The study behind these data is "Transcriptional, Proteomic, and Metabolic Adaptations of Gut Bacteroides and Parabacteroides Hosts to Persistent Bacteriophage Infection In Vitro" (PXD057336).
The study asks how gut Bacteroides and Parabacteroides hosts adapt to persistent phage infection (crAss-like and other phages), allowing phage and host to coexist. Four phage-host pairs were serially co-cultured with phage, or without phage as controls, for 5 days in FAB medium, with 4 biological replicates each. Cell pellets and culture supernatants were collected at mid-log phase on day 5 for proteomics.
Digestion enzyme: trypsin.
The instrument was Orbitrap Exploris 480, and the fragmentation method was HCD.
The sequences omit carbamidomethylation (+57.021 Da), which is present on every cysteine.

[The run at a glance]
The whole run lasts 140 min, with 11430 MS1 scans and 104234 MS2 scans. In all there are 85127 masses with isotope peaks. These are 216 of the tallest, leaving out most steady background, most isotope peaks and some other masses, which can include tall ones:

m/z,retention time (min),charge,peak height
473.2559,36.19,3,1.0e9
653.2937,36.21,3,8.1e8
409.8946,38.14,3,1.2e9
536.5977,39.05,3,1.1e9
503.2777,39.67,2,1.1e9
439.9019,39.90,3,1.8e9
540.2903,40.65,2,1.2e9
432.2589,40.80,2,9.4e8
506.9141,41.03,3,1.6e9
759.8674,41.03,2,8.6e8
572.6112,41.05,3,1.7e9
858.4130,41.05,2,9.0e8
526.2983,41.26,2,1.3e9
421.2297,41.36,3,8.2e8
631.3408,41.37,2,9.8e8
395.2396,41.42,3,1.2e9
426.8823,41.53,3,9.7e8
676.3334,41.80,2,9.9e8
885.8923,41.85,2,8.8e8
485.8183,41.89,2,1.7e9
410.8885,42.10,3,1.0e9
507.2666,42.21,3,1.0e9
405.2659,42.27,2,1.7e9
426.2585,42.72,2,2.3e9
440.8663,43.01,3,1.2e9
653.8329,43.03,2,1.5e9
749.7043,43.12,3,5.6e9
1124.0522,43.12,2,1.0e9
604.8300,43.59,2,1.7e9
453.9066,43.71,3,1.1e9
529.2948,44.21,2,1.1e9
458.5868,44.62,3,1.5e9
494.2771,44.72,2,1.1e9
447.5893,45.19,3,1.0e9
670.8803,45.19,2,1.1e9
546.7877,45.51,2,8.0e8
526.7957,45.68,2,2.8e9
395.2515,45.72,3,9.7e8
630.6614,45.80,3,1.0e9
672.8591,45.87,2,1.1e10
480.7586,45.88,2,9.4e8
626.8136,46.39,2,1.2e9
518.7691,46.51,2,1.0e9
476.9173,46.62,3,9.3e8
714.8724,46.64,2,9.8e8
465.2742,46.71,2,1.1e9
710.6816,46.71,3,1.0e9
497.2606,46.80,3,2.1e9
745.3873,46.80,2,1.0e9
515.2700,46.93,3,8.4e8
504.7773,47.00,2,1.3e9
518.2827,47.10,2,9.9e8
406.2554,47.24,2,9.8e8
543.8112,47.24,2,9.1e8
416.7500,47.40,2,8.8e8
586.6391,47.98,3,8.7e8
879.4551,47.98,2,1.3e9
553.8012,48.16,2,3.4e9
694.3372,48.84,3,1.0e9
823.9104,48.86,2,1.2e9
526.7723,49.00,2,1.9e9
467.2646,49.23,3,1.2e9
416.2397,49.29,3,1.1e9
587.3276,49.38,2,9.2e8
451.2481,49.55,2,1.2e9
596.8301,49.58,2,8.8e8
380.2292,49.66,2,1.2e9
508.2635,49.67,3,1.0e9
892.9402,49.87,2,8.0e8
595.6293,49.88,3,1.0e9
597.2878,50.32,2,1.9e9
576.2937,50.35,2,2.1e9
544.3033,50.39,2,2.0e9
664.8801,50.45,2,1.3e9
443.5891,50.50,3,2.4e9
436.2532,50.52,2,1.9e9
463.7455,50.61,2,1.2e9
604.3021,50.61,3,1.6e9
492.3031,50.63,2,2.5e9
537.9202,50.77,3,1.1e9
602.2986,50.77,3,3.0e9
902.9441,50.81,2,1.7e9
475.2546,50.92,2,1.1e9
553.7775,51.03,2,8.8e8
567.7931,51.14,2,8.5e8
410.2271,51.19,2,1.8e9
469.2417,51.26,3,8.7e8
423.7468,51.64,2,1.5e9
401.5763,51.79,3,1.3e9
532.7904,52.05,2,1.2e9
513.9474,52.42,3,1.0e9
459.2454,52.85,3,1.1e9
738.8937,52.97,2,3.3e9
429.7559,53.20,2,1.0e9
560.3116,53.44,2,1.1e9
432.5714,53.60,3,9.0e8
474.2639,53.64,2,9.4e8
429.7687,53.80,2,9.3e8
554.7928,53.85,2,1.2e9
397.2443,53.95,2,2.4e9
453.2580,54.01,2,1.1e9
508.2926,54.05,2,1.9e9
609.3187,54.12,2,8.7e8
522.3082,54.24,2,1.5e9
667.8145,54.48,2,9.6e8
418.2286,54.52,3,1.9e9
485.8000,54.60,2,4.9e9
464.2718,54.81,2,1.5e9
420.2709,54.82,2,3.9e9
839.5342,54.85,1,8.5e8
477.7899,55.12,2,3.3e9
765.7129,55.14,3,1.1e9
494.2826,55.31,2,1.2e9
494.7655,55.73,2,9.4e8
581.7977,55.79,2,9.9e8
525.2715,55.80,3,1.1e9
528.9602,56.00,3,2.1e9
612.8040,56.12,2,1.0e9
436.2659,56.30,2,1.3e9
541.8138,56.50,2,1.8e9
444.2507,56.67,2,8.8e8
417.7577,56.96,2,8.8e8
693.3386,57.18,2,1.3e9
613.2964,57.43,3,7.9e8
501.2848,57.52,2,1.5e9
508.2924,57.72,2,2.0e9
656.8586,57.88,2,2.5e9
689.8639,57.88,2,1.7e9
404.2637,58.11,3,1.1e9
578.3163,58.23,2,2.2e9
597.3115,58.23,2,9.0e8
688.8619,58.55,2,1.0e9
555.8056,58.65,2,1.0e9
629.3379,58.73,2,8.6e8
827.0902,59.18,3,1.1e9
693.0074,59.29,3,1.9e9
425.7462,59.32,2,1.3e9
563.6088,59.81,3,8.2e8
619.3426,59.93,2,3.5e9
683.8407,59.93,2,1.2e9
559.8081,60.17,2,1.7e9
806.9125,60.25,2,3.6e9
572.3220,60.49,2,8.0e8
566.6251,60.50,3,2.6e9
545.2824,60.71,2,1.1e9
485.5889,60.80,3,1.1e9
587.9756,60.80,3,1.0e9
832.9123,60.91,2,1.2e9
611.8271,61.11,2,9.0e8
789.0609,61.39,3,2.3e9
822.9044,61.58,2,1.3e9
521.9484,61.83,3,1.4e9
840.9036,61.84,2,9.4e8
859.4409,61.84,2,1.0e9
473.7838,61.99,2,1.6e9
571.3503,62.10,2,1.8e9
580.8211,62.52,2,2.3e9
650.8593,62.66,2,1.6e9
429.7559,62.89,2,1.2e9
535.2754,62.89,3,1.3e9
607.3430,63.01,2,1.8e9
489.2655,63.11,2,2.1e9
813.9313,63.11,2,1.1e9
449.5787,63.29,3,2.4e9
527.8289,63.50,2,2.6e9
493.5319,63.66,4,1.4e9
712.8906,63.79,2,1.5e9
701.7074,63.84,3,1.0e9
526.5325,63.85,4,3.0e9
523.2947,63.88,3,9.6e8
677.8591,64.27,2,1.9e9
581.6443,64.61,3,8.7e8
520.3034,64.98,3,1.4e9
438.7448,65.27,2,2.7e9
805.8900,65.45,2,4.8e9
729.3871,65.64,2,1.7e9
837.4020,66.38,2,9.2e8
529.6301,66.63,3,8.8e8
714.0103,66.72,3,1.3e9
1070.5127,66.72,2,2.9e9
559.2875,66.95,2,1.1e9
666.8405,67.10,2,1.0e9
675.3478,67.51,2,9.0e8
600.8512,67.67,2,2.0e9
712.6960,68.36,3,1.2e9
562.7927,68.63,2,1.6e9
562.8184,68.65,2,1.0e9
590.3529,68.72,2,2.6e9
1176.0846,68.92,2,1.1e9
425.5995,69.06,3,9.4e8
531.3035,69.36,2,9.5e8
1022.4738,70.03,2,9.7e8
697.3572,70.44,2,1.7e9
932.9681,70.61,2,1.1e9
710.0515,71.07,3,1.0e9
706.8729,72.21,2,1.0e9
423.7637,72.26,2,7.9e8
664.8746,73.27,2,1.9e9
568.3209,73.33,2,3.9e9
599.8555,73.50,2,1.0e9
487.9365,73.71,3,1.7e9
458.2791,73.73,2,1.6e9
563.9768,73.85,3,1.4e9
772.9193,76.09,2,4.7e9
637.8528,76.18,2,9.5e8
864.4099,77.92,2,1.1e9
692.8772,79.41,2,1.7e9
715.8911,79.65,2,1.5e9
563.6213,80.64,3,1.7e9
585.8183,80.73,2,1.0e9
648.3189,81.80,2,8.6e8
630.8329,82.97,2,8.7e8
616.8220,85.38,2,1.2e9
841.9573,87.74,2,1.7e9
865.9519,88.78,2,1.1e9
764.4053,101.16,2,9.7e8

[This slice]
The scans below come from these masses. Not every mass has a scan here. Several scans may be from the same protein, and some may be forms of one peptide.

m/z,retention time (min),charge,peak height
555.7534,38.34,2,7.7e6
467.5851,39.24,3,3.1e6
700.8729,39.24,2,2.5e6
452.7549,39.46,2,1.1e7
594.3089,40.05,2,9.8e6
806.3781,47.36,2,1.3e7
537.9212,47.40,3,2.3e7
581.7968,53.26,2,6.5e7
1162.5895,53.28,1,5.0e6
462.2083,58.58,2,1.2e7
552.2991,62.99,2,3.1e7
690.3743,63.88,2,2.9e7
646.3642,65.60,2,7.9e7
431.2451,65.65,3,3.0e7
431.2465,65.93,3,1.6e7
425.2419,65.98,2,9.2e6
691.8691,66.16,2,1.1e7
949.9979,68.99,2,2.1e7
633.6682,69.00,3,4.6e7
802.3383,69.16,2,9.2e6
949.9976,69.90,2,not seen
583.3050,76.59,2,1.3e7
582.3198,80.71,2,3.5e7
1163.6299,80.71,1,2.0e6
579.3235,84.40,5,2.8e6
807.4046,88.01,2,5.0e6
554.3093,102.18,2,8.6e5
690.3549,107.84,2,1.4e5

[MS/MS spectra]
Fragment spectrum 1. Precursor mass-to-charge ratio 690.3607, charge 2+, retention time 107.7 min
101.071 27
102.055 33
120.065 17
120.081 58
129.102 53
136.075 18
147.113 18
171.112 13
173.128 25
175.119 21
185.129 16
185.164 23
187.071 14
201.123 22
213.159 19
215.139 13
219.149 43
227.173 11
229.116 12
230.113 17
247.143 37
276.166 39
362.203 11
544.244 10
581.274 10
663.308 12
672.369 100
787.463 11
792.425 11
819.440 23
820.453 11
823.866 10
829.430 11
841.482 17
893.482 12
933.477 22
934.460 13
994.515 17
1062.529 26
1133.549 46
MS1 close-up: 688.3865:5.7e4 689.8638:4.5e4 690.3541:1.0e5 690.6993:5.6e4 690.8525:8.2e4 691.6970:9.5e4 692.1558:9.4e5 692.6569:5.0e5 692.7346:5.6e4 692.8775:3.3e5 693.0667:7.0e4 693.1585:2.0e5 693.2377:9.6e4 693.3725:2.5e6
Explained peaks: no assignments
Match: no peptide assigned

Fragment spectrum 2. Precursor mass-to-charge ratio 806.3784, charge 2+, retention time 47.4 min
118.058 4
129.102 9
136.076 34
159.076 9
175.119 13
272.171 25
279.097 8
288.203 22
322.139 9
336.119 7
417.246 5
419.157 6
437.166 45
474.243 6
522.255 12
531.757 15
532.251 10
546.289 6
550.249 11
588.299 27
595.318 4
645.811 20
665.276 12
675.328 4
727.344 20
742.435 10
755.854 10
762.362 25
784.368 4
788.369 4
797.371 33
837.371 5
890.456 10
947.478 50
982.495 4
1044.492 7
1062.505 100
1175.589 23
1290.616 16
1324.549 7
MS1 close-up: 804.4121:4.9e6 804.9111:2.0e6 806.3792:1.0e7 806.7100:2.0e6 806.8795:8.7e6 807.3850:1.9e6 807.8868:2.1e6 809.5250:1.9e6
Explained peaks:
| m/z | ion |
|---|---|
| 175.12 | y1 +R |
| 288.20 | y2 +I |
| 417.25 | y3 +E |
| 1062.51 | y9 |
| 531.76 | y9^2 |
| 1175.59 | y10 +L |
| 588.30 | y10^2 |
| 1290.62 | y11 +D |
| 645.81 | y11^2 |
| 727.34 | y12^2 +Y |
| 755.85 | y13^2 +G |
| 159.08 | b2 +TG |
| 322.14 | b3 +Y |
| 437.17 | b4 +D |
| 550.25 | b5 +L |
| 1324.55 | b12 |
| 1044.49 | y9-18 |
| 419.16 | b4-18 |
| 522.26 | a5 |
| 797.37 | precursor-18^2 |
| 279.10 | int. YD |
| 336.12 | int. GYD |
| 136.08 | imm Y |
Match: TGYDLEGKSEDEIR (0.99)
Source protein: Lysine--tRNA ligase (lysS, A0A4S2EH68, Parabacteroides distasonis)

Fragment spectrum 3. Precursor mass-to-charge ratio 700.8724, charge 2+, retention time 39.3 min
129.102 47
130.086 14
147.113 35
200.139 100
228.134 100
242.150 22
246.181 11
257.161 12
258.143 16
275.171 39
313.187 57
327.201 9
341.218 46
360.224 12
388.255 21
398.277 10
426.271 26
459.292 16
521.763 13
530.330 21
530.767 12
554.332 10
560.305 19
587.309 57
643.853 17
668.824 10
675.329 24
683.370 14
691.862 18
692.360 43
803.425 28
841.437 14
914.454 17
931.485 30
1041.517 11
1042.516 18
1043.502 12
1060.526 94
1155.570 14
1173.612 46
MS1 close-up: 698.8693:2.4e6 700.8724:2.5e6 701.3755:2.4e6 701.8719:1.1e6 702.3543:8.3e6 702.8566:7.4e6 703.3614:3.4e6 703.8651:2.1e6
Explained peaks:
| m/z | ion |
|---|---|
| 147.11 | y1 +K |
| 246.18 | y2 +V |
| 360.22 | y3 +N |
| 560.31 | y5 +AE |
| 675.33 | y6 +D |
| 803.43 | y7 +K |
| 931.49 | y8 +Q |
| 1060.53 | y9 +E |
| 530.77 | y9^2 |
| 1173.61 | y10 +I |
| 587.31 | y10^2 |
| 643.85 | y11^2 +L |
| 228.13 | b2 +NL |
| 341.22 | b3 +I |
| 841.44 | b7 |
| 1041.52 | b9 +AE |
| 1155.57 | b10 +N |
| 129.10 | y1-18 |
| 130.09 | y1-17 |
| 914.45 | y8-17 |
| 1042.52 | y9-18 |
| 1043.50 | y9-17 |
| 521.76 | y9-18^2 |
| 200.14 | a2 |
| 691.86 | precursor-18^2 |
| 692.36 | precursor-17^2 |
| 257.16 | int. QK |
Match: NLIEQKDAENVK (0.99)
Source protein: MgtE intracellular domain protein (HMPREF2531_02567, A0A139LDP2, Bacteroides intestinalis)

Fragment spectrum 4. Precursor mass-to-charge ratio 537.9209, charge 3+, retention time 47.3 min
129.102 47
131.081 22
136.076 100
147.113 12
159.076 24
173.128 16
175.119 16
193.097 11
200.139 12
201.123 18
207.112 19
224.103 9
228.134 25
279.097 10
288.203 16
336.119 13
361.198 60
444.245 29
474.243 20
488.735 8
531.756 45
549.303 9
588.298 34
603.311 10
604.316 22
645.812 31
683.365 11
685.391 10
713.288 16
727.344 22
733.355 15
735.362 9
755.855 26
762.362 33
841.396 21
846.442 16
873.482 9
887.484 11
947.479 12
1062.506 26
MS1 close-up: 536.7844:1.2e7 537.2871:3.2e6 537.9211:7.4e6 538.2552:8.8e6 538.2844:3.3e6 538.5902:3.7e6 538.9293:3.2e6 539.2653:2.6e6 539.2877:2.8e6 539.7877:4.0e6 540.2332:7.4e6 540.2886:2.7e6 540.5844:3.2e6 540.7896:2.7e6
The same neutral mass as scan 2, at another charge and at about the same time. Shared peaks include scan 2's y1, y2, y9, y9^2, y10^2, y11^2, y12^2 and y13^2.
Explained peaks:
| m/z | ion |
|---|---|
| 175.12 | y1 +R |
| 288.20 | y2 +I |
| 1062.51 | y9 |
| 531.76 | y9^2 |
| 588.30 | y10^2 +L |
| 645.81 | y11^2 +D |
| 727.34 | y12^2 +Y |
| 755.86 | y13^2 +G |
| 159.08 | b2 +TG |
| 131.08 | a2 |
| 279.10 | int. YD |
| 336.12 | int. GYD |
| 136.08 | imm Y |
Match: TGYDLEGKSEDEIR (0.99)
Source protein: Lysine--tRNA ligase (lysS, A0A4S2EH68, Parabacteroides distasonis)

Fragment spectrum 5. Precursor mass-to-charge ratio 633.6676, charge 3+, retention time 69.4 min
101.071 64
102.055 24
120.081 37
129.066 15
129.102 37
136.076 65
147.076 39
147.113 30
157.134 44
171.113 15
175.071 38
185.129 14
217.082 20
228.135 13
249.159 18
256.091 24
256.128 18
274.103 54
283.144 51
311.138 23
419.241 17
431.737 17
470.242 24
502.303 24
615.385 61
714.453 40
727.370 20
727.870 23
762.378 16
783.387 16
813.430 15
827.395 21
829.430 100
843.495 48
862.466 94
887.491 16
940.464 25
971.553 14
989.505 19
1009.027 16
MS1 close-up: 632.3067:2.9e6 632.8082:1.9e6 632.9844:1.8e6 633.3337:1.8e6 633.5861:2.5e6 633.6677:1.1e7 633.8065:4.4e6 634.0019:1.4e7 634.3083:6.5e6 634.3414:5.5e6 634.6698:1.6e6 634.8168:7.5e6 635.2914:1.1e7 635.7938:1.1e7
Explained peaks:
| m/z | ion |
|---|---|
| 147.11 | y1 +K |
| 502.30 | y4 +QQV |
| 615.39 | y5 +L |
| 714.45 | y6 +V |
| 843.50 | y7 +E |
| 971.55 | y8 +Q |
| 813.43 | y13^2 |
| 175.07 | b2 +SS |
| 827.40 | b7 |
| 129.10 | y1-18 |
| 256.13 | b3-18 |
| 147.08 | a2 |
| 101.07 | imm Q |
| 102.06 | imm E |
| 120.08 | imm F |
| 136.08 | imm Y |
Match: SSVDKFYTQEVLQQVK (0.99)
Source protein: Aspartate--tRNA ligase (aspS, A0A415AG44, Bacteroides intestinalis)

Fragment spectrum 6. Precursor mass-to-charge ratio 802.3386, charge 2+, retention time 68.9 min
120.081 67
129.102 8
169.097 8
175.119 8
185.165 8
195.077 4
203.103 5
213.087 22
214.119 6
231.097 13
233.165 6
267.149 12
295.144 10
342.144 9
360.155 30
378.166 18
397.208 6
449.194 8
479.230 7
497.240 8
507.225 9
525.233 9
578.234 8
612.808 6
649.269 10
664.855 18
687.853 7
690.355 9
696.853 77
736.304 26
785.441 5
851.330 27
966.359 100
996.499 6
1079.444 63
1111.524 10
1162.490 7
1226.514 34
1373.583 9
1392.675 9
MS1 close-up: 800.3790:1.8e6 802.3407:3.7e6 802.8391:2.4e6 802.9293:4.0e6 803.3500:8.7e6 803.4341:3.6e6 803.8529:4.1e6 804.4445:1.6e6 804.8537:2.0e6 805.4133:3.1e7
Explained peaks:
| m/z | ion |
|---|---|
| 175.12 | y1 +R |
| 449.19 | y3 +NC |
| 578.23 | y4 +E |
| 649.27 | y5 +A |
| 736.30 | y6 +S |
| 851.33 | y7 +D |
| 966.36 | y8 +D |
| 1079.44 | y9 +I |
| 1226.51 | y10 +F |
| 1373.58 | y11 +F |
| 231.10 | b2 +ET |
| 378.17 | b3 +F |
| 525.23 | b4 +F |
| 213.09 | b2-18 |
| 360.16 | b3-18 |
| 507.23 | b4-18 |
| 203.10 | a2 |
| 497.24 | a4 |
| 267.15 | int. FF-28 |
| 295.14 | int. FF |
| 120.08 | imm F |
Match: ETFFIDDSAENCR (0.99)
Source protein: HAD family phosphatase (DWX27_17945, A0A3E4L375, Bacteroides intestinalis)

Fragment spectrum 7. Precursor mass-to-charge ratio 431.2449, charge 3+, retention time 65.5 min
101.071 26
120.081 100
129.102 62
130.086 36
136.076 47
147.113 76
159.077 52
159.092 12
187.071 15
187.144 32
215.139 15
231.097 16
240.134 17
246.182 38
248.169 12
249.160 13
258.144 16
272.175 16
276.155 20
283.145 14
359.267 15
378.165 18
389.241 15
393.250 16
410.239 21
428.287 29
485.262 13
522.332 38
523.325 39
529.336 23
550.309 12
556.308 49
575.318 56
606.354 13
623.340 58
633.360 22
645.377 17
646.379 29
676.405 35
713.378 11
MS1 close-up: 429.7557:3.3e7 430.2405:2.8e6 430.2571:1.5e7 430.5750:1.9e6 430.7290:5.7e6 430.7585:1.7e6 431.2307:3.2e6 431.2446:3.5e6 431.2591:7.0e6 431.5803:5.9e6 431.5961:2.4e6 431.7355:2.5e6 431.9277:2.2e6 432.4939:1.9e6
Explained peaks:
| m/z | ion |
|---|---|
| 147.11 | y1 +K |
| 246.18 | y2 +V |
| 393.25 | y3 +F |
| 623.34 | y5 +TE |
| 556.31 | b5 |
| 129.10 | y1-18 |
| 130.09 | y1-17 |
| 240.13 | b2-17 |
| 120.08 | b2-18^2 |
| 378.17 | int. TEF |
| 101.07 | imm Q |
Match: KQLDALTEFVK (0.99)
Source protein: Aspartate--tRNA ligase (aspS, A0A415AG44, Bacteroides intestinalis)

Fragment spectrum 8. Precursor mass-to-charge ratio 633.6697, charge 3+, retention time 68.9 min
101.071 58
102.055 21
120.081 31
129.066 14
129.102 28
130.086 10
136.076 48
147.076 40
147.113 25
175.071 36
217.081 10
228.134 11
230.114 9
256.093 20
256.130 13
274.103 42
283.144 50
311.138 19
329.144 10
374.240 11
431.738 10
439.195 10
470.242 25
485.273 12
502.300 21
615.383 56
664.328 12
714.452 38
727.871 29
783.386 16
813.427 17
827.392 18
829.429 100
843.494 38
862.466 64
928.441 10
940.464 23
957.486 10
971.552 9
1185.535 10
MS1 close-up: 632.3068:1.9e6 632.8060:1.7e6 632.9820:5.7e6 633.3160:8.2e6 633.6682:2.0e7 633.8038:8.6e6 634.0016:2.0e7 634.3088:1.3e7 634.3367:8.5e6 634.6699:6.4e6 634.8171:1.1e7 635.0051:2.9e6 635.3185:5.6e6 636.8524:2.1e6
The same precursor as scan 5 and at about the same time. Shared peaks include scan 5's b7, y1, y4, y5, y6, y7, y8 and y13^2.
Explained peaks:
| m/z | ion |
|---|---|
| 147.11 | y1 +K |
| 374.24 | y3 +QV |
| 502.30 | y4 +Q |
| 615.38 | y5 +L |
| 714.45 | y6 +V |
| 843.49 | y7 +E |
| 971.55 | y8 +Q |
| 813.43 | y13^2 |
| 175.07 | b2 +SS |
| 664.33 | b6 |
| 827.39 | b7 +Y |
| 928.44 | b8 +T |
| 1185.54 | b10 +QE |
| 129.10 | y1-18 |
| 130.09 | y1-17 |
| 485.27 | y4-17 |
| 256.13 | b3-18 |
| 147.08 | a2 |
| 228.13 | int. QV |
| 230.11 | int. TQ |
| 283.14 | int. FY-28 |
| 311.14 | int. FY |
| 101.07 | imm Q |
| 102.06 | imm E |
| 120.08 | imm F |
| 136.08 | imm Y |
Match: SSVDKFYTQEVLQQVK (0.99)
Source protein: Aspartate--tRNA ligase (aspS, A0A415AG44, Bacteroides intestinalis)

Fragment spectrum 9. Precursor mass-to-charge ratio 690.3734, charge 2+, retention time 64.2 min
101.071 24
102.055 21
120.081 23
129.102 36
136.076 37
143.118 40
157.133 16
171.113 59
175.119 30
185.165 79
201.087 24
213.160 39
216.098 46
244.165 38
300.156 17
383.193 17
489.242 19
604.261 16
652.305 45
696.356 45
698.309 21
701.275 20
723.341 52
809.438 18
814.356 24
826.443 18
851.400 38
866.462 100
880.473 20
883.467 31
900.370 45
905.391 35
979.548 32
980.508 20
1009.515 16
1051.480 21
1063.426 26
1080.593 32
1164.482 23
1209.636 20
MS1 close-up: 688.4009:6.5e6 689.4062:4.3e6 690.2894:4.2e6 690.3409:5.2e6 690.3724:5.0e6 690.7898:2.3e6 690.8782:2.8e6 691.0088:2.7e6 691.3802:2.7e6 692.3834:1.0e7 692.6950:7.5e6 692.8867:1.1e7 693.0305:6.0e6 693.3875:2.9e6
Explained peaks:
| m/z | ion |
|---|---|
| 244.17 | y2 +PK |
| 696.36 | y6 |
| 809.44 | y7 +I |
| 866.46 | y8 +G |
| 979.55 | y9 +L |
| 1080.59 | y10 +T |
| 1209.64 | y11 +E |
| 171.11 | b2 +VA |
| 300.16 | b3 +E |
| 129.10 | y1-18 |
| 383.19 | b4-18 |
| 143.12 | a2 |
| 102.06 | imm E |
| 136.08 | imm Y |
Match: VAETLGISTYTPK (0.99)
Source protein: HAD family phosphatase (DWX27_17945, A0A3E4L375, Bacteroides intestinalis)
Probably mixed in: IVSEKDFAQAEQAYENAR [z=3] - y1 175.12, b2 213.16, y4 489.24, y5 652.31, y6 723.34, y7 851.40, y9 1051.48

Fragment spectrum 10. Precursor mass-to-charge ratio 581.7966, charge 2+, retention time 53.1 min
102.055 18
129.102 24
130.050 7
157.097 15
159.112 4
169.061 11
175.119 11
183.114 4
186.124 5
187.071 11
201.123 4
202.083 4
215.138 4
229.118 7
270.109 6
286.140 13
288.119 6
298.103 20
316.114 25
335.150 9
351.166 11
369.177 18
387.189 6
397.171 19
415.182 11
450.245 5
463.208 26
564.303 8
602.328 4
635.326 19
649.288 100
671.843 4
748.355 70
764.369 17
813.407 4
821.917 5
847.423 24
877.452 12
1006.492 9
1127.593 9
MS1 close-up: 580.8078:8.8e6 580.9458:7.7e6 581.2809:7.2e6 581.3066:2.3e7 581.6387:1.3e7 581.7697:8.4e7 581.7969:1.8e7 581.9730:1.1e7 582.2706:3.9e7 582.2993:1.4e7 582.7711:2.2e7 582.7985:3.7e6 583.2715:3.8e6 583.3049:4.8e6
Explained peaks:
| m/z | ion |
|---|---|
| 175.12 | y1 +R |
| 450.25 | y3 +FQ |
| 635.33 | y5 +GQ |
| 764.37 | y6 +E |
| 877.45 | y7 +L |
| 1006.49 | y8 +E |
| 157.10 | b2 +GV |
| 286.14 | b3 +E |
| 129.10 | a2 |
| 102.06 | imm E |
Match: GVELEGQFQR (0.99)
Source protein: Aspartate--tRNA ligase (aspS, A0A415AG44, Bacteroides intestinalis)
Probably mixed in: EGEVVWQCR [z=2] - b2 187.07, b3 316.11, y2 335.15, b4 415.18, y3 463.21, y4 649.29, y5 748.36, y6 847.42

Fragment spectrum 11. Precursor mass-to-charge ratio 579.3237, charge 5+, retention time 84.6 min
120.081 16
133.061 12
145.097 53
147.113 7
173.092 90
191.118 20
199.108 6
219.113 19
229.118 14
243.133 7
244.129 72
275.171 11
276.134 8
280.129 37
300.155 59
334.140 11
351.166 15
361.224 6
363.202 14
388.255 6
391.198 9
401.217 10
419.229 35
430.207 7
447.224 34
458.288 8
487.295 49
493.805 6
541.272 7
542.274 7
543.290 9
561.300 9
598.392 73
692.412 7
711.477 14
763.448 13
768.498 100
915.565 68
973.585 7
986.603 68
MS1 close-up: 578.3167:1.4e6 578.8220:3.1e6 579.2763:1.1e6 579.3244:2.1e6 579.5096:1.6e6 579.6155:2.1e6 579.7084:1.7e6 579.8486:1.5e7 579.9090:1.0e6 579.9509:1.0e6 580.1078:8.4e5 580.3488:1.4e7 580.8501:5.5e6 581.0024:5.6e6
Explained peaks: no assignments
Match: no confident match
Part of the spectrum fits: TAAFGLPLIQK [z=2] - y1 147.11, b2 173.09, b3 244.13, y2 275.17, y3 388.26, b4 391.20, b6 561.30, y5 598.39, y6 711.48, y7 768.50, y8 915.57, y9 986.60

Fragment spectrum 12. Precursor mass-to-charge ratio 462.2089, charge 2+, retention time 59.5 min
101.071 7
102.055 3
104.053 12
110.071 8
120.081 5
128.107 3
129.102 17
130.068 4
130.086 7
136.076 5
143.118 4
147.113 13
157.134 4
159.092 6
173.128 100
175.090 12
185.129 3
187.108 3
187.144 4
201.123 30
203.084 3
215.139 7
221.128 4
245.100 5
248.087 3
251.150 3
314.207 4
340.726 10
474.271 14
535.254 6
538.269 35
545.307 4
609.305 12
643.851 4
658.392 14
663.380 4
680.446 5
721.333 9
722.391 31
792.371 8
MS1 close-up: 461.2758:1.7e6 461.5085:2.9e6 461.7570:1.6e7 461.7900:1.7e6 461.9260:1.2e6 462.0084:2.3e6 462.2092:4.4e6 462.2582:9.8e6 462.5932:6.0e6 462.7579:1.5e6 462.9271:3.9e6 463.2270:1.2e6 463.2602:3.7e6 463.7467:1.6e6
Explained peaks:
| m/z | ion |
|---|---|
| 147.11 | y1 +K |
| 535.25 | y5 |
| 721.33 | y6 +W |
| 792.37 | y7 +A |
| 203.08 | b2 +MA |
| 129.10 | y1-18 |
| 130.09 | y1-17 |
| 175.09 | a2 |
| 104.05 | imm M |
| 159.09 | imm W |
Match: MAWADAMK (0.99)
Source protein: Aspartate--tRNA ligase (aspS, A0A415AG44, Bacteroides intestinalis)
Probably mixed in: TVLAPM(+15.99)FK [z=2] - b2 201.12, b3 314.21, y4 538.27, y5 609.31, y6 722.39

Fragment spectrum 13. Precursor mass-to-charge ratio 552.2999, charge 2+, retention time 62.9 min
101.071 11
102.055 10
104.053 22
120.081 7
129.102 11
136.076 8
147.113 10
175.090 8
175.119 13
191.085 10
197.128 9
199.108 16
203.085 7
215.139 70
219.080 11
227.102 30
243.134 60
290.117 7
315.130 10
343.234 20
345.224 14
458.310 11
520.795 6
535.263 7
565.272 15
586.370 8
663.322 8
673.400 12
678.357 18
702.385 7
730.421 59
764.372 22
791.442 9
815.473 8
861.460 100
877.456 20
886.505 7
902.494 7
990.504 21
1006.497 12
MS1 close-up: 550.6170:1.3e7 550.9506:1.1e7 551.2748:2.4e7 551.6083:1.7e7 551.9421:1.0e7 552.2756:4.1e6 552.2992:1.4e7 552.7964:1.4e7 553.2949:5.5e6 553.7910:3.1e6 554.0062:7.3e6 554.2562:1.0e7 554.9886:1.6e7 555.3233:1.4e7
Explained peaks:
| m/z | ion |
|---|---|
| 175.12 | y1 +R |
| 345.22 | y3 +GL |
| 458.31 | y4 +L |
| 586.37 | y5 +Q |
| 673.40 | y6 +S |
| 730.42 | y7 +G |
| 861.46 | y8 +M |
| 990.50 | y9 +E |
| 243.13 | b2 +LE |
| 215.14 | a2 |
| 101.07 | imm Q |
| 102.06 | imm E |
| 104.05 | imm M |
Match: LEMGSQLGLR (0.99)
Source protein: Aspartate--tRNA ligase (aspS, A0A415AG44, Bacteroides intestinalis)
Probably mixed in: LGNTYPEITQMQTR [z=3] - y4 535.26, y5 663.32, y6 764.37, y7 877.46, y8 1006.50

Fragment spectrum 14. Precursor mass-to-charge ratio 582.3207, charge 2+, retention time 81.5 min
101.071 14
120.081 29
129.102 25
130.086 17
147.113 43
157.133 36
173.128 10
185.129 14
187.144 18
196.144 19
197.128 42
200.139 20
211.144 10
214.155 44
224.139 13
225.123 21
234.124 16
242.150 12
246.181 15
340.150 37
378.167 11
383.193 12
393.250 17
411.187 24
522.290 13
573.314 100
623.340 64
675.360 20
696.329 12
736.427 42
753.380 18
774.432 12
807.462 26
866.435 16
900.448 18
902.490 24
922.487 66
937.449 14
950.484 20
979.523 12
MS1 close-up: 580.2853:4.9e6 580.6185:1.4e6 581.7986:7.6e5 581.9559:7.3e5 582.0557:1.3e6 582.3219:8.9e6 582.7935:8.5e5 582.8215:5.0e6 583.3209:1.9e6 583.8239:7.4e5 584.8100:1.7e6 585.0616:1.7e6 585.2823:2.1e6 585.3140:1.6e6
Compared with scan 7, this peptide measures about 128.09 Da lighter. Recurring here: scan 7's y1, y2, y3 and y5.
Explained peaks:
| m/z | ion |
|---|---|
| 147.11 | y1 +K |
| 246.18 | y2 +V |
| 393.25 | y3 +F |
| 522.29 | y4 +E |
| 623.34 | y5 +T |
| 736.43 | y6 +L |
| 807.46 | y7 +A |
| 922.49 | y8 +D |
| 242.15 | b2 +QL |
| 129.10 | y1-18 |
| 130.09 | y1-17 |
| 224.14 | b2-18 |
| 225.12 | b2-17 |
| 340.15 | b3-17 |
| 411.19 | b4-17 |
| 753.38 | b7-18 |
| 900.45 | b8-18 |
| 101.07 | a1 |
| 214.16 | a2 |
| 573.31 | precursor-18^2 |
| 157.13 | int. AL-28 |
| 185.13 | int. AL |
| 378.17 | int. TEF |
| 120.08 | imm F |
Match: QLDALTEFVK (0.99)
Source protein: Aspartate--tRNA ligase (aspS, A0A415AG44, Bacteroides intestinalis)

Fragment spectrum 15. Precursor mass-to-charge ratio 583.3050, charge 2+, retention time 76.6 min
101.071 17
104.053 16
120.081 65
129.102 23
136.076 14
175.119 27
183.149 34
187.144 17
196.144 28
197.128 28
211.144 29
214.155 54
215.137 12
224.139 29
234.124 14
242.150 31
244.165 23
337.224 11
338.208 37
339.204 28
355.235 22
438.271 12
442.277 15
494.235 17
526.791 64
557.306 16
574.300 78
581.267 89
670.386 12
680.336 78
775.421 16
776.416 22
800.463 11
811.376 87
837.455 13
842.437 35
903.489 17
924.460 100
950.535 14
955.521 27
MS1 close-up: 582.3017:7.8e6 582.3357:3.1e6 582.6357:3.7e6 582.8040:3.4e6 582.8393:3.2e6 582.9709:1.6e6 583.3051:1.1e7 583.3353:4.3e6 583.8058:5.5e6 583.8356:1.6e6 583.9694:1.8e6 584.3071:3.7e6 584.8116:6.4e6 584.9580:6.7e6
Explained peaks:
| m/z | ion |
|---|---|
| 175.12 | y1 +R |
| 494.24 | y4 +GFD |
| 581.27 | y5 +S |
| 680.34 | y6 +V |
| 811.38 | y7 +M |
| 924.46 | y8 +L |
| 242.15 | b2 +QL |
| 355.24 | b3 +L |
| 224.14 | b2-18 |
| 337.22 | b3-18 |
| 338.21 | b3-17 |
| 101.07 | a1 |
| 214.16 | a2 |
| 574.30 | precursor-18^2 |
| 104.05 | imm M |
| 120.08 | imm F |
Match: QLLMVSGFDR (0.99)
Source protein: Aspartate--tRNA ligase (aspS, A0A415AG44, Bacteroides intestinalis)

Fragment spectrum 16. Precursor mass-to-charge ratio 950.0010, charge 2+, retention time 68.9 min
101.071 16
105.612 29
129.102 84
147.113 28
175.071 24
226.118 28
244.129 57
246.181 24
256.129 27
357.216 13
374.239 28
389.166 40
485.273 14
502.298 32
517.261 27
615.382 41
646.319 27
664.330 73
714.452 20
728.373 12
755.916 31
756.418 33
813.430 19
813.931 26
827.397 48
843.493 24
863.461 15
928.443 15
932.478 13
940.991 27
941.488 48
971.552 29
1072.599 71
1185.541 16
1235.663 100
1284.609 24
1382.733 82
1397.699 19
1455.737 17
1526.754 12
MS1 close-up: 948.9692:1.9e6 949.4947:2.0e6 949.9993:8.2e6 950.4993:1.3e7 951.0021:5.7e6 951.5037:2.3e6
The same neutral mass as scan 8, in a different charge state and at about the same time. Shared peaks include that scan's y1, y3, y4, y5, y6, y7, y8 and y13^2.
Explained peaks:
| m/z | ion |
|---|---|
| 147.11 | y1 +K |
| 246.18 | y2 +V |
| 374.24 | y3 +Q |
| 502.30 | y4 +Q |
| 615.38 | y5 +L |
| 714.45 | y6 +V |
| 843.49 | y7 +E |
| 971.55 | y8 +Q |
| 1072.60 | y9 +T |
| 1235.66 | y10 +Y |
| 1382.73 | y11 +F |
| 755.92 | y12^2 +K |
| 813.43 | y13^2 +D |
| 175.07 | b2 +SS |
| 389.17 | b4 +VD |
| 517.26 | b5 +K |
| 664.33 | b6 +F |
| 827.40 | b7 +Y |
| 928.44 | b8 +T |
| 1185.54 | b10 +QE |
| 1284.61 | b11 +V |
| 1397.70 | b12 +L |
| 129.10 | y1-18 |
| 357.22 | y3-17 |
| 485.27 | y4-17 |
| 256.13 | b3-18 |
| 646.32 | b6-18 |
| 940.99 | precursor-18^2 |
| 941.49 | precursor-17^2 |
| 244.13 | int. DK |
| 101.07 | imm Q |
| 756.42 | y12^2 iso1 |
| 813.93 | y13^2 iso1 |
Match: SSVDKFYTQEVLQQVK (0.99)
Source protein: Aspartate--tRNA ligase (aspS, A0A415AG44, Bacteroides intestinalis)

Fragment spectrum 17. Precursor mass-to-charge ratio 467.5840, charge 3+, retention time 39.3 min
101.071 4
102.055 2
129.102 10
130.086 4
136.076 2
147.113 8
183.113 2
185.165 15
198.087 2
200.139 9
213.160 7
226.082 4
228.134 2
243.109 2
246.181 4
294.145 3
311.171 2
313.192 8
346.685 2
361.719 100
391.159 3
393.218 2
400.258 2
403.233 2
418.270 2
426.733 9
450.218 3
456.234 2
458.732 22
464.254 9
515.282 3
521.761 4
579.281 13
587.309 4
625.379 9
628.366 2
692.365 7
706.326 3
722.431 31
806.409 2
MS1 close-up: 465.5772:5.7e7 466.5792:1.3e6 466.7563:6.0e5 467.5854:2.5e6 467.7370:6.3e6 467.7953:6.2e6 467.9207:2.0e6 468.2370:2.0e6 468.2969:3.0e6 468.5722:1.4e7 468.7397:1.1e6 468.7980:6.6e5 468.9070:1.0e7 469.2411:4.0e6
Same neutral mass as scan 3, in a different charge state and at about the same time. Recurring here: scan 3's b2, y1, y2 and y10^2.
Explained peaks:
| m/z | ion |
|---|---|
| 147.11 | y1 +K |
| 246.18 | y2 +V |
| 587.31 | y10^2 |
| 228.13 | b2 +NL |
| 129.10 | y1-18 |
| 130.09 | y1-17 |
| 393.22 | y7-18^2 |
| 521.76 | y9-18^2 |
| 200.14 | a2 |
| 101.07 | imm Q |
| 102.06 | imm E |
Match: NLIEQKDAENVK (0.90)
Source protein: MgtE intracellular domain protein (HMPREF2531_02567, A0A139LDP2, Bacteroides intestinalis)
Probably mixed in: QNLDAM(+15.99)VK [z=2] - b2 243.11, y4 464.25, y5 579.28, y6 692.37, y7 806.41

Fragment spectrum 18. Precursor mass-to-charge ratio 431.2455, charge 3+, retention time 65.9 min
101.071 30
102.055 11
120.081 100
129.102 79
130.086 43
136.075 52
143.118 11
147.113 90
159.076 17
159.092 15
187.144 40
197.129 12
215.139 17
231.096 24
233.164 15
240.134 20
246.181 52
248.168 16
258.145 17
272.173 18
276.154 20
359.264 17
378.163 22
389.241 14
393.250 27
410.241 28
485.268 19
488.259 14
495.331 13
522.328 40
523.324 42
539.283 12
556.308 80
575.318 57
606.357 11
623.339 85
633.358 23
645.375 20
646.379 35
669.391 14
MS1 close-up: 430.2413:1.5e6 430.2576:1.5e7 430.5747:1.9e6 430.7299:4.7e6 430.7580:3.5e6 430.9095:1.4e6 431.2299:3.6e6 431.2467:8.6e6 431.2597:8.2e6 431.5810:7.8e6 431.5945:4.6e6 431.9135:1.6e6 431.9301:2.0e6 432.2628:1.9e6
The same precursor as scan 7 and at about the same time. Recurring here: that scan's b5, y1, y2, y3 and y5.
Explained peaks:
| m/z | ion |
|---|---|
| 147.11 | y1 +K |
| 246.18 | y2 +V |
| 393.25 | y3 +F |
| 197.13 | y3^2 |
| 623.34 | y5 +TE |
| 485.27 | b4 |
| 556.31 | b5 +A |
| 669.39 | b6 +L |
| 129.10 | y1-18 |
| 130.09 | y1-17 |
| 240.13 | b2-17 |
| 120.08 | b2-18^2 |
| 539.28 | b5-17 |
| 187.14 | int. LT-28 |
| 215.14 | int. LT |
| 231.10 | int. TE |
| 378.16 | int. TEF |
| 101.07 | imm Q |
| 102.06 | imm E |
Match: KQLDALTEFVK (0.99)
Source protein: Aspartate--tRNA ligase (aspS, A0A415AG44, Bacteroides intestinalis)

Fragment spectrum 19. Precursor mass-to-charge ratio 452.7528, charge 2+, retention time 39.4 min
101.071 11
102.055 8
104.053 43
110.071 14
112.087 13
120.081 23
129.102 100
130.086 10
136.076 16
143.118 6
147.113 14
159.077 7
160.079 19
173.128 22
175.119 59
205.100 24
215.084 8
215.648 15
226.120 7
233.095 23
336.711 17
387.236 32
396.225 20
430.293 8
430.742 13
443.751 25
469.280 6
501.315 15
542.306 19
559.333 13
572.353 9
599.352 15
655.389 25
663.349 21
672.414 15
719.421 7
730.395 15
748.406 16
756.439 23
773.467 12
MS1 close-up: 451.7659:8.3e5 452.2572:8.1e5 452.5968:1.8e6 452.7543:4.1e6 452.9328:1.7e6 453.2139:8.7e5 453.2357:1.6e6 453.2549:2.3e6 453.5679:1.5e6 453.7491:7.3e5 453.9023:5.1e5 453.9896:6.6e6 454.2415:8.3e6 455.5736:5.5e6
Explained peaks:
| m/z | ion |
|---|---|
| 175.12 | y1 +R |
| 430.29 | y3 +VR |
| 559.33 | y4 +E |
| 672.41 | y5 +I |
| 336.71 | y5^2 |
| 773.47 | y6 +T |
| 387.24 | y6^2 |
| 233.10 | b2 +MT |
| 730.40 | b6 |
| 542.31 | y4-17 |
| 655.39 | y5-17 |
| 756.44 | y6-17 |
| 215.08 | b2-18 |
| 205.10 | a2 |
| 443.75 | precursor-18^2 |
| 102.06 | imm E |
| 104.05 | imm M |
| 112.09 | imm R-17 |
Match: MTIEVRR (0.90)
Source protein: Aspartate--tRNA ligase (aspS, A0A415AG44, Bacteroides intestinalis)

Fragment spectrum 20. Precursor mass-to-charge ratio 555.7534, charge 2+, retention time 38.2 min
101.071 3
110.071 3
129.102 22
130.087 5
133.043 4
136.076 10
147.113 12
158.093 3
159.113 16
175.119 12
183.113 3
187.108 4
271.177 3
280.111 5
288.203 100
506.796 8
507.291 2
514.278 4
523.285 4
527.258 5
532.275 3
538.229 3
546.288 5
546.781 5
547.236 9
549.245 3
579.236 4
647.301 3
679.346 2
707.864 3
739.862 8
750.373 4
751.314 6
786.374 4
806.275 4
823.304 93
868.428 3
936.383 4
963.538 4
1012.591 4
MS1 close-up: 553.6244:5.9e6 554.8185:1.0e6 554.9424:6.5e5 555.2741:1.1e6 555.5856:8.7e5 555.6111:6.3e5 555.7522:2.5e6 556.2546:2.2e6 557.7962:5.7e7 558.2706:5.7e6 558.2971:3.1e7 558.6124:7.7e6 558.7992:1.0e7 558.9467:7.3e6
Explained peaks:
| m/z | ion |
|---|---|
| 175.12 | y1 +R |
| 288.20 | y2 +L |
| 532.28 | y4 +ED |
| 647.30 | y5 +D |
| 579.24 | b4 |
| 823.30 | b6 +ED |
| 936.38 | b7 +L |
| 158.09 | y1-17 |
| 271.18 | y2-17 |
| 786.37 | y6-17 |
| 806.28 | b6-17 |
| 133.04 | a1 |
| 280.11 | a2 |
| 547.24 | precursor-17^2 |
Match: CFRDEDLR (0.99)
Source protein: Aspartate--tRNA ligase (aspS, A0A415AG44, Bacteroides intestinalis)

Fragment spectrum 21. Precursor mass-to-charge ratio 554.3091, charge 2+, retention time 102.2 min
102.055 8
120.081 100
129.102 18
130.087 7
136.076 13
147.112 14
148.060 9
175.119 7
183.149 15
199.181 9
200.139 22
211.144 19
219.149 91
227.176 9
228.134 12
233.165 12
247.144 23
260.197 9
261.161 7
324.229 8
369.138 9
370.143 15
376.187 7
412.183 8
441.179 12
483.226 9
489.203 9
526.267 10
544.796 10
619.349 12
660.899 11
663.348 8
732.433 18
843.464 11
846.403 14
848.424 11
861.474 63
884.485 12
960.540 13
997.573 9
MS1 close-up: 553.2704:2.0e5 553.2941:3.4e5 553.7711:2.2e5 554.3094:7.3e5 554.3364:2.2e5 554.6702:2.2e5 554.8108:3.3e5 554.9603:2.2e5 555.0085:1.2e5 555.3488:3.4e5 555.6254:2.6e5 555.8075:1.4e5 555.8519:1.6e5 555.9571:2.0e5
Explained peaks:
| m/z | ion |
|---|---|
| 147.11 | y1 +K |
| 260.20 | y2 +L |
| 619.35 | y5 +MDI |
| 732.43 | y6 +L |
| 861.47 | y7 +E |
| 960.54 | y8 +V |
| 247.14 | b2 +FV |
| 376.19 | b3 +E |
| 848.42 | b7 |
| 129.10 | y1-18 |
| 130.09 | y1-17 |
| 843.46 | y7-18 |
| 219.15 | a2 |
| 199.18 | int. IL-28 |
| 227.18 | int. IL |
| 489.20 | int. ELMD |
| 102.06 | imm E |
| 120.08 | imm F |
Match: FVELMDILK (0.99)
Source protein: Aspartate--tRNA ligase (aspS, A0A415AG44, Bacteroides intestinalis)

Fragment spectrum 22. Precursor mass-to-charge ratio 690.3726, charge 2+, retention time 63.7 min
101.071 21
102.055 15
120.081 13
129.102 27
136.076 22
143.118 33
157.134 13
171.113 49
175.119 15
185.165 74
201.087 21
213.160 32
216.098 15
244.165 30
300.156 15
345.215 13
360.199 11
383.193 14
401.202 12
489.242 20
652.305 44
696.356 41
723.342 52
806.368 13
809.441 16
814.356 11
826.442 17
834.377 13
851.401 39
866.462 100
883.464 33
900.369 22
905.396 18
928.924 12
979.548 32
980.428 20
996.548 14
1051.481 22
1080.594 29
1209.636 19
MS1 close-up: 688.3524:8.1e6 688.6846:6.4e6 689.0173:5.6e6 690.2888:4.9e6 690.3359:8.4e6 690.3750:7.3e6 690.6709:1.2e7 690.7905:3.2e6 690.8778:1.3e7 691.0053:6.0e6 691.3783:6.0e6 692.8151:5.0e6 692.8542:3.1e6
Same precursor as scan 9 and at about the same time. Shared peaks include scan 9's b3, y2, y6, y7, y8, y9, y10 and y11.
Explained peaks:
| m/z | ion |
|---|---|
| 244.17 | y2 +PK |
| 345.22 | y3 +T |
| 696.36 | y6 +STY |
| 809.44 | y7 +I |
| 866.46 | y8 +G |
| 979.55 | y9 +L |
| 1080.59 | y10 +T |
| 1209.64 | y11 +E |
| 171.11 | b2 +VA |
| 300.16 | b3 +E |
| 401.20 | b4 +T |
| 129.10 | y1-18 |
| 383.19 | b4-18 |
| 143.12 | a2 |
| 201.09 | int. AE |
| 102.06 | imm E |
| 136.08 | imm Y |
Match: VAETLGISTYTPK (0.99)
Source protein: HAD family phosphatase (DWX27_17945, A0A3E4L375, Bacteroides intestinalis)
Probably mixed in: IVSEKDFAQAEQAYENAR [z=3] - y1 175.12, b2 213.16, y3 360.20, y4 489.24, y5 652.31, y6 723.34, y7 851.40, y9 1051.48

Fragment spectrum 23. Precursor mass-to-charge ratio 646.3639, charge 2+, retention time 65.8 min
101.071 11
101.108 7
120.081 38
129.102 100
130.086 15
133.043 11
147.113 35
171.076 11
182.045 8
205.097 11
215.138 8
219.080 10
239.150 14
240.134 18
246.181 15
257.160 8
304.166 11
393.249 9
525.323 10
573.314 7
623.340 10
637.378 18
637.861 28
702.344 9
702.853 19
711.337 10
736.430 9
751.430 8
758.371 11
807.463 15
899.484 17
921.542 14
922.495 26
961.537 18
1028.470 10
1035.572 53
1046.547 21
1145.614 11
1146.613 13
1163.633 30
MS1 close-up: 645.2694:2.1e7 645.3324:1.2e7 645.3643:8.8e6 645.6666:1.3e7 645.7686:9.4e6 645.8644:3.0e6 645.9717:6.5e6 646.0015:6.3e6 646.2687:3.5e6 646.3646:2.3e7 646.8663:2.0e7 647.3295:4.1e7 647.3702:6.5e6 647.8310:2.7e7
The same neutral mass as scan 7, at another charge and at about the same time. Recurring here: scan 7's y1, y2, y3 and y5.
Explained peaks:
| m/z | ion |
|---|---|
| 147.11 | y1 +K |
| 246.18 | y2 +V |
| 393.25 | y3 +F |
| 623.34 | y5 +TE |
| 736.43 | y6 +L |
| 807.46 | y7 +A |
| 922.50 | y8 +D |
| 1035.57 | y9 +L |
| 1163.63 | y10 +Q |
| 257.16 | b2 +KQ |
| 899.48 | b8 |
| 1046.55 | b9 +F |
| 1145.61 | b10 +V |
| 573.31 | b10^2 |
| 129.10 | y1-18 |
| 130.09 | y1-17 |
| 1146.61 | y10-17 |
| 239.15 | b2-18 |
| 240.13 | b2-17 |
| 101.11 | a1 |
| 637.86 | precursor-17^2 |
| 215.14 | int. LT |
| 101.07 | imm Q |
| 120.08 | imm F |
Match: KQLDALTEFVK (0.99)
Source protein: Aspartate--tRNA ligase (aspS, A0A415AG44, Bacteroides intestinalis)

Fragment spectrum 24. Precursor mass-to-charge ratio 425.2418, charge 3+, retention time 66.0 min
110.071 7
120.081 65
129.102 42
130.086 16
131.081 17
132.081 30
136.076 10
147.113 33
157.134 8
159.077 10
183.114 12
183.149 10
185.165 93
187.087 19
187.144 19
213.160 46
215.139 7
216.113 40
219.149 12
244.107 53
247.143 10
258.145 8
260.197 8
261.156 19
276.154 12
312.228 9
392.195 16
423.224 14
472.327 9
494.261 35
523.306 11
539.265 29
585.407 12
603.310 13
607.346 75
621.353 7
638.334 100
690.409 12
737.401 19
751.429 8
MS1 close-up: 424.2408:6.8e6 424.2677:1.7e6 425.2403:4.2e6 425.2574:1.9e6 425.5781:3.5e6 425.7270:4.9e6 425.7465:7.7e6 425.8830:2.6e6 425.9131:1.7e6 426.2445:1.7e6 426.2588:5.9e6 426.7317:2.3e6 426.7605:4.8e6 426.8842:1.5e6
Explained peaks:
| m/z | ion |
|---|---|
| 147.11 | y1 +K |
| 129.10 | y1-18 |
| 130.09 | y1-17 |
| 120.08 | b2-18^2 |
Match: KQLD(-18.01)ALTEFVK (0.10); KQLDALT(-18.01)EFVK (0.10); KQLDALTE(-18.01)FVK (0.05); SIPERMADILK with an M+1 precursor (0.05)
Source protein: Aspartate--tRNA ligase (aspS, A0A415AG44, Bacteroides intestinalis), if the peptide is right

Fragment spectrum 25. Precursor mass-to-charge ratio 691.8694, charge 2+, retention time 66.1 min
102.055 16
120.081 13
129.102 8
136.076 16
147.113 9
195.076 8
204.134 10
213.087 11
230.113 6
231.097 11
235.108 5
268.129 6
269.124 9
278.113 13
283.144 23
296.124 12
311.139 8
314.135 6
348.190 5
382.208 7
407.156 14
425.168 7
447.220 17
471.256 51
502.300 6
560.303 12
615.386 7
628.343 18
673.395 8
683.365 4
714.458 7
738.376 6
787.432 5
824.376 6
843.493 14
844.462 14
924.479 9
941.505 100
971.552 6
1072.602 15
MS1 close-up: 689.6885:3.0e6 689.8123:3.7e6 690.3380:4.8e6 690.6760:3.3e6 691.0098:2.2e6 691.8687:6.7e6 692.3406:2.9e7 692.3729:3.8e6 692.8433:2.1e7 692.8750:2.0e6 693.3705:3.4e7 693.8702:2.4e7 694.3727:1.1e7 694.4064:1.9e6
Relative to scan 5, this peptide measures about 516.26 Da lighter. Recurring here: that scan's y1, y4, y5, y6, y7 and y8. Shifted by that mass: scan 5's b7 to 311.14 (b2 here).
Explained peaks:
| m/z | ion |
|---|---|
| 147.11 | y1 +K |
| 502.30 | y4 +QQV |
| 615.39 | y5 +L |
| 714.46 | y6 +V |
| 843.49 | y7 +E |
| 971.55 | y8 +Q |
| 1072.60 | y9 +T |
| 311.14 | b2 +FY |
| 129.10 | y1-18 |
| 283.14 | a2 |
| 683.37 | precursor-17^2 |
| 102.06 | imm E |
| 120.08 | imm F |
| 136.08 | imm Y |
Match: FYTQEVLQQVK (0.99)
Source protein: Aspartate--tRNA ligase (aspS, A0A415AG44, Bacteroides intestinalis)

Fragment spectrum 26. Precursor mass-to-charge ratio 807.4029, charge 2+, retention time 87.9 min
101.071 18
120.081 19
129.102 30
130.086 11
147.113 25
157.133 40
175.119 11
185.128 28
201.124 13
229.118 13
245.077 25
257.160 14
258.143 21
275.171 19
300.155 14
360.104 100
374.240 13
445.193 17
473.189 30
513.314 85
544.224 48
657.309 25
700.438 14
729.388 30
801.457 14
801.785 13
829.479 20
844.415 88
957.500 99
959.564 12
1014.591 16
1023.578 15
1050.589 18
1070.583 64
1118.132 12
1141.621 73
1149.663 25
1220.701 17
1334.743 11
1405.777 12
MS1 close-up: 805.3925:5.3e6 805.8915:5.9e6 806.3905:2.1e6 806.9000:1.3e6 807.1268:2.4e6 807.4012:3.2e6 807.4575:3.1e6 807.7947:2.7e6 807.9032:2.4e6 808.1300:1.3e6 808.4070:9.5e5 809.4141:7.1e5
Explained peaks:
| m/z | ion |
|---|---|
| 175.12 | y1 +R |
| 513.31 | y5 |
| 729.39 | y7 +TD |
| 844.42 | y8 +D |
| 957.50 | y9 +L |
| 1070.58 | y10 +L |
| 1141.62 | y11 +A |
| 245.08 | b2 +DE |
| 360.10 | b3 +D |
| 473.19 | b4 +I |
| 544.22 | b5 +A |
| 657.31 | b6 +L |
| 257.16 | y2-17 |
| 445.19 | a4 |
| 201.12 | int. DI-28 |
| 229.12 | int. DI |
| 300.16 | int. DIA |
Match: DEDIALLDTDPAAVR (0.99)
Source protein: Aspartate--tRNA ligase (aspS, A0A415AG44, Bacteroides intestinalis)
Probably mixed in: AIEEPLRQIVANAGKEGAVVVQK [z=3] - y1 147.11, b2 185.13, y2 275.17, y3 374.24, y7 700.44, y8 829.48, y10 1014.59, b9 1050.59, b10 1149.66, b11 1220.70, b12 1334.74, b13 1405.78

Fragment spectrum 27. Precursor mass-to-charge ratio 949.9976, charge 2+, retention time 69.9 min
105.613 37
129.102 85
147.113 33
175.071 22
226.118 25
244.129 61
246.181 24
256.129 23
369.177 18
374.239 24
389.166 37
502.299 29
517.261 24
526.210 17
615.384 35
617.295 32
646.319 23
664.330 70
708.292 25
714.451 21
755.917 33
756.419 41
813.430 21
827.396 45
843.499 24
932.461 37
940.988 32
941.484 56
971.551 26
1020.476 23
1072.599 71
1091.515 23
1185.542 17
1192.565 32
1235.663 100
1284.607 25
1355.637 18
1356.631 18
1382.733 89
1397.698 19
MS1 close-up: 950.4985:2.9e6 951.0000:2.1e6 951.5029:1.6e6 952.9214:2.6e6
The same neutral mass as scan 5, at another charge. Shared peaks include that scan's b7, y1, y4, y5, y6, y7, y8 and y13^2.
Explained peaks:
| m/z | ion |
|---|---|
| 147.11 | y1 +K |
| 246.18 | y2 +V |
| 374.24 | y3 +Q |
| 502.30 | y4 +Q |
| 615.38 | y5 +L |
| 714.45 | y6 +V |
| 843.50 | y7 +E |
| 971.55 | y8 +Q |
| 1072.60 | y9 +T |
| 1235.66 | y10 +Y |
| 1382.73 | y11 +F |
| 755.92 | y12^2 +K |
| 813.43 | y13^2 +D |
| 175.07 | b2 +SS |
| 389.17 | b4 +VD |
| 517.26 | b5 +K |
| 664.33 | b6 +F |
| 827.40 | b7 +Y |
| 1185.54 | b10 +TQE |
| 1284.61 | b11 +V |
| 1397.70 | b12 +L |
| 129.10 | y1-18 |
| 256.13 | b3-18 |
| 646.32 | b6-18 |
| 940.99 | precursor-18^2 |
| 941.48 | precursor-17^2 |
| 244.13 | int. DK |
| 756.42 | y12^2 iso1 |
Match: SSVDKFYTQEVLQQVK (0.99)
Source protein: Aspartate--tRNA ligase (aspS, A0A415AG44, Bacteroides intestinalis)

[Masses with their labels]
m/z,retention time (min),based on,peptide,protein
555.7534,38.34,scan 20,CFRDEDLR,aspS
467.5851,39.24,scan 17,NLIEQKDAENVK,MgtE intracellular domain protein (A0A139LDP2)
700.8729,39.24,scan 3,NLIEQKDAENVK,MgtE intracellular domain protein (A0A139LDP2)
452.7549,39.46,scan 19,MTIEVRR,aspS
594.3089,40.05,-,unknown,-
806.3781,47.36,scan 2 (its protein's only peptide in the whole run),TGYDLEGKSEDEIR,lysS (rests on one peptide)
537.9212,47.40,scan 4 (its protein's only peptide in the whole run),TGYDLEGKSEDEIR,lysS (rests on one peptide)
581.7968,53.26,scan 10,GVELEGQFQR,aspS
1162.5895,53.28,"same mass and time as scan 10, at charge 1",GVELEGQFQR,aspS
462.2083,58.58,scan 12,MAWADAMK,aspS
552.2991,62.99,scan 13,LEMGSQLGLR,aspS
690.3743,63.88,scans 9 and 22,VAETLGISTYTPK,HAD family phosphatase (A0A3E4L375)
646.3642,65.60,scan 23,KQLDALTEFVK,aspS
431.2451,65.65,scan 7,KQLDALTEFVK,aspS
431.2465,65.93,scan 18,KQLDALTEFVK,aspS
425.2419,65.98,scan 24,KQLD(-18.01)ALTEFVK (only a guess),"aspS, if the peptide is right"
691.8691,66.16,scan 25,FYTQEVLQQVK,aspS
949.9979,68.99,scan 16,SSVDKFYTQEVLQQVK,aspS
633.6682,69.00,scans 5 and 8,SSVDKFYTQEVLQQVK,aspS
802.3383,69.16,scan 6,ETFFIDDSAENCR,HAD family phosphatase (A0A3E4L375)
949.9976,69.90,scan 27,SSVDKFYTQEVLQQVK,aspS
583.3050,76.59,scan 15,QLLMVSGFDR,aspS
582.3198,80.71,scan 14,QLDALTEFVK,aspS
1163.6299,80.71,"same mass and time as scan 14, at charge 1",QLDALTEFVK,aspS
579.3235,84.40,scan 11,unknown,-
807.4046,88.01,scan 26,DEDIALLDTDPAAVR,aspS
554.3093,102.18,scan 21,FVELMDILK,aspS
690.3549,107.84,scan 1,unknown,-

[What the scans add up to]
- Scans 5, 7, 8, 10, 12, 13, 14, 15, 16, 18, 19, 20, 21, 23, 25, 26 and 27: 12 peptides of Aspartate--tRNA ligase (aspS, A0A415AG44, Bacteroides intestinalis). These scans cover residues 146-152, 201-210, 217-224, 263-280, 295-303, 330-340, 362-377, 408-417 and 454-468 of its 585 residues. Scan 24 may belong here too.
- Scans 6, 9 and 22: 2 peptides of HAD family phosphatase (DWX27_17945, A0A3E4L375, Bacteroides intestinalis). These scans cover residues 170-195 of its 205 residues.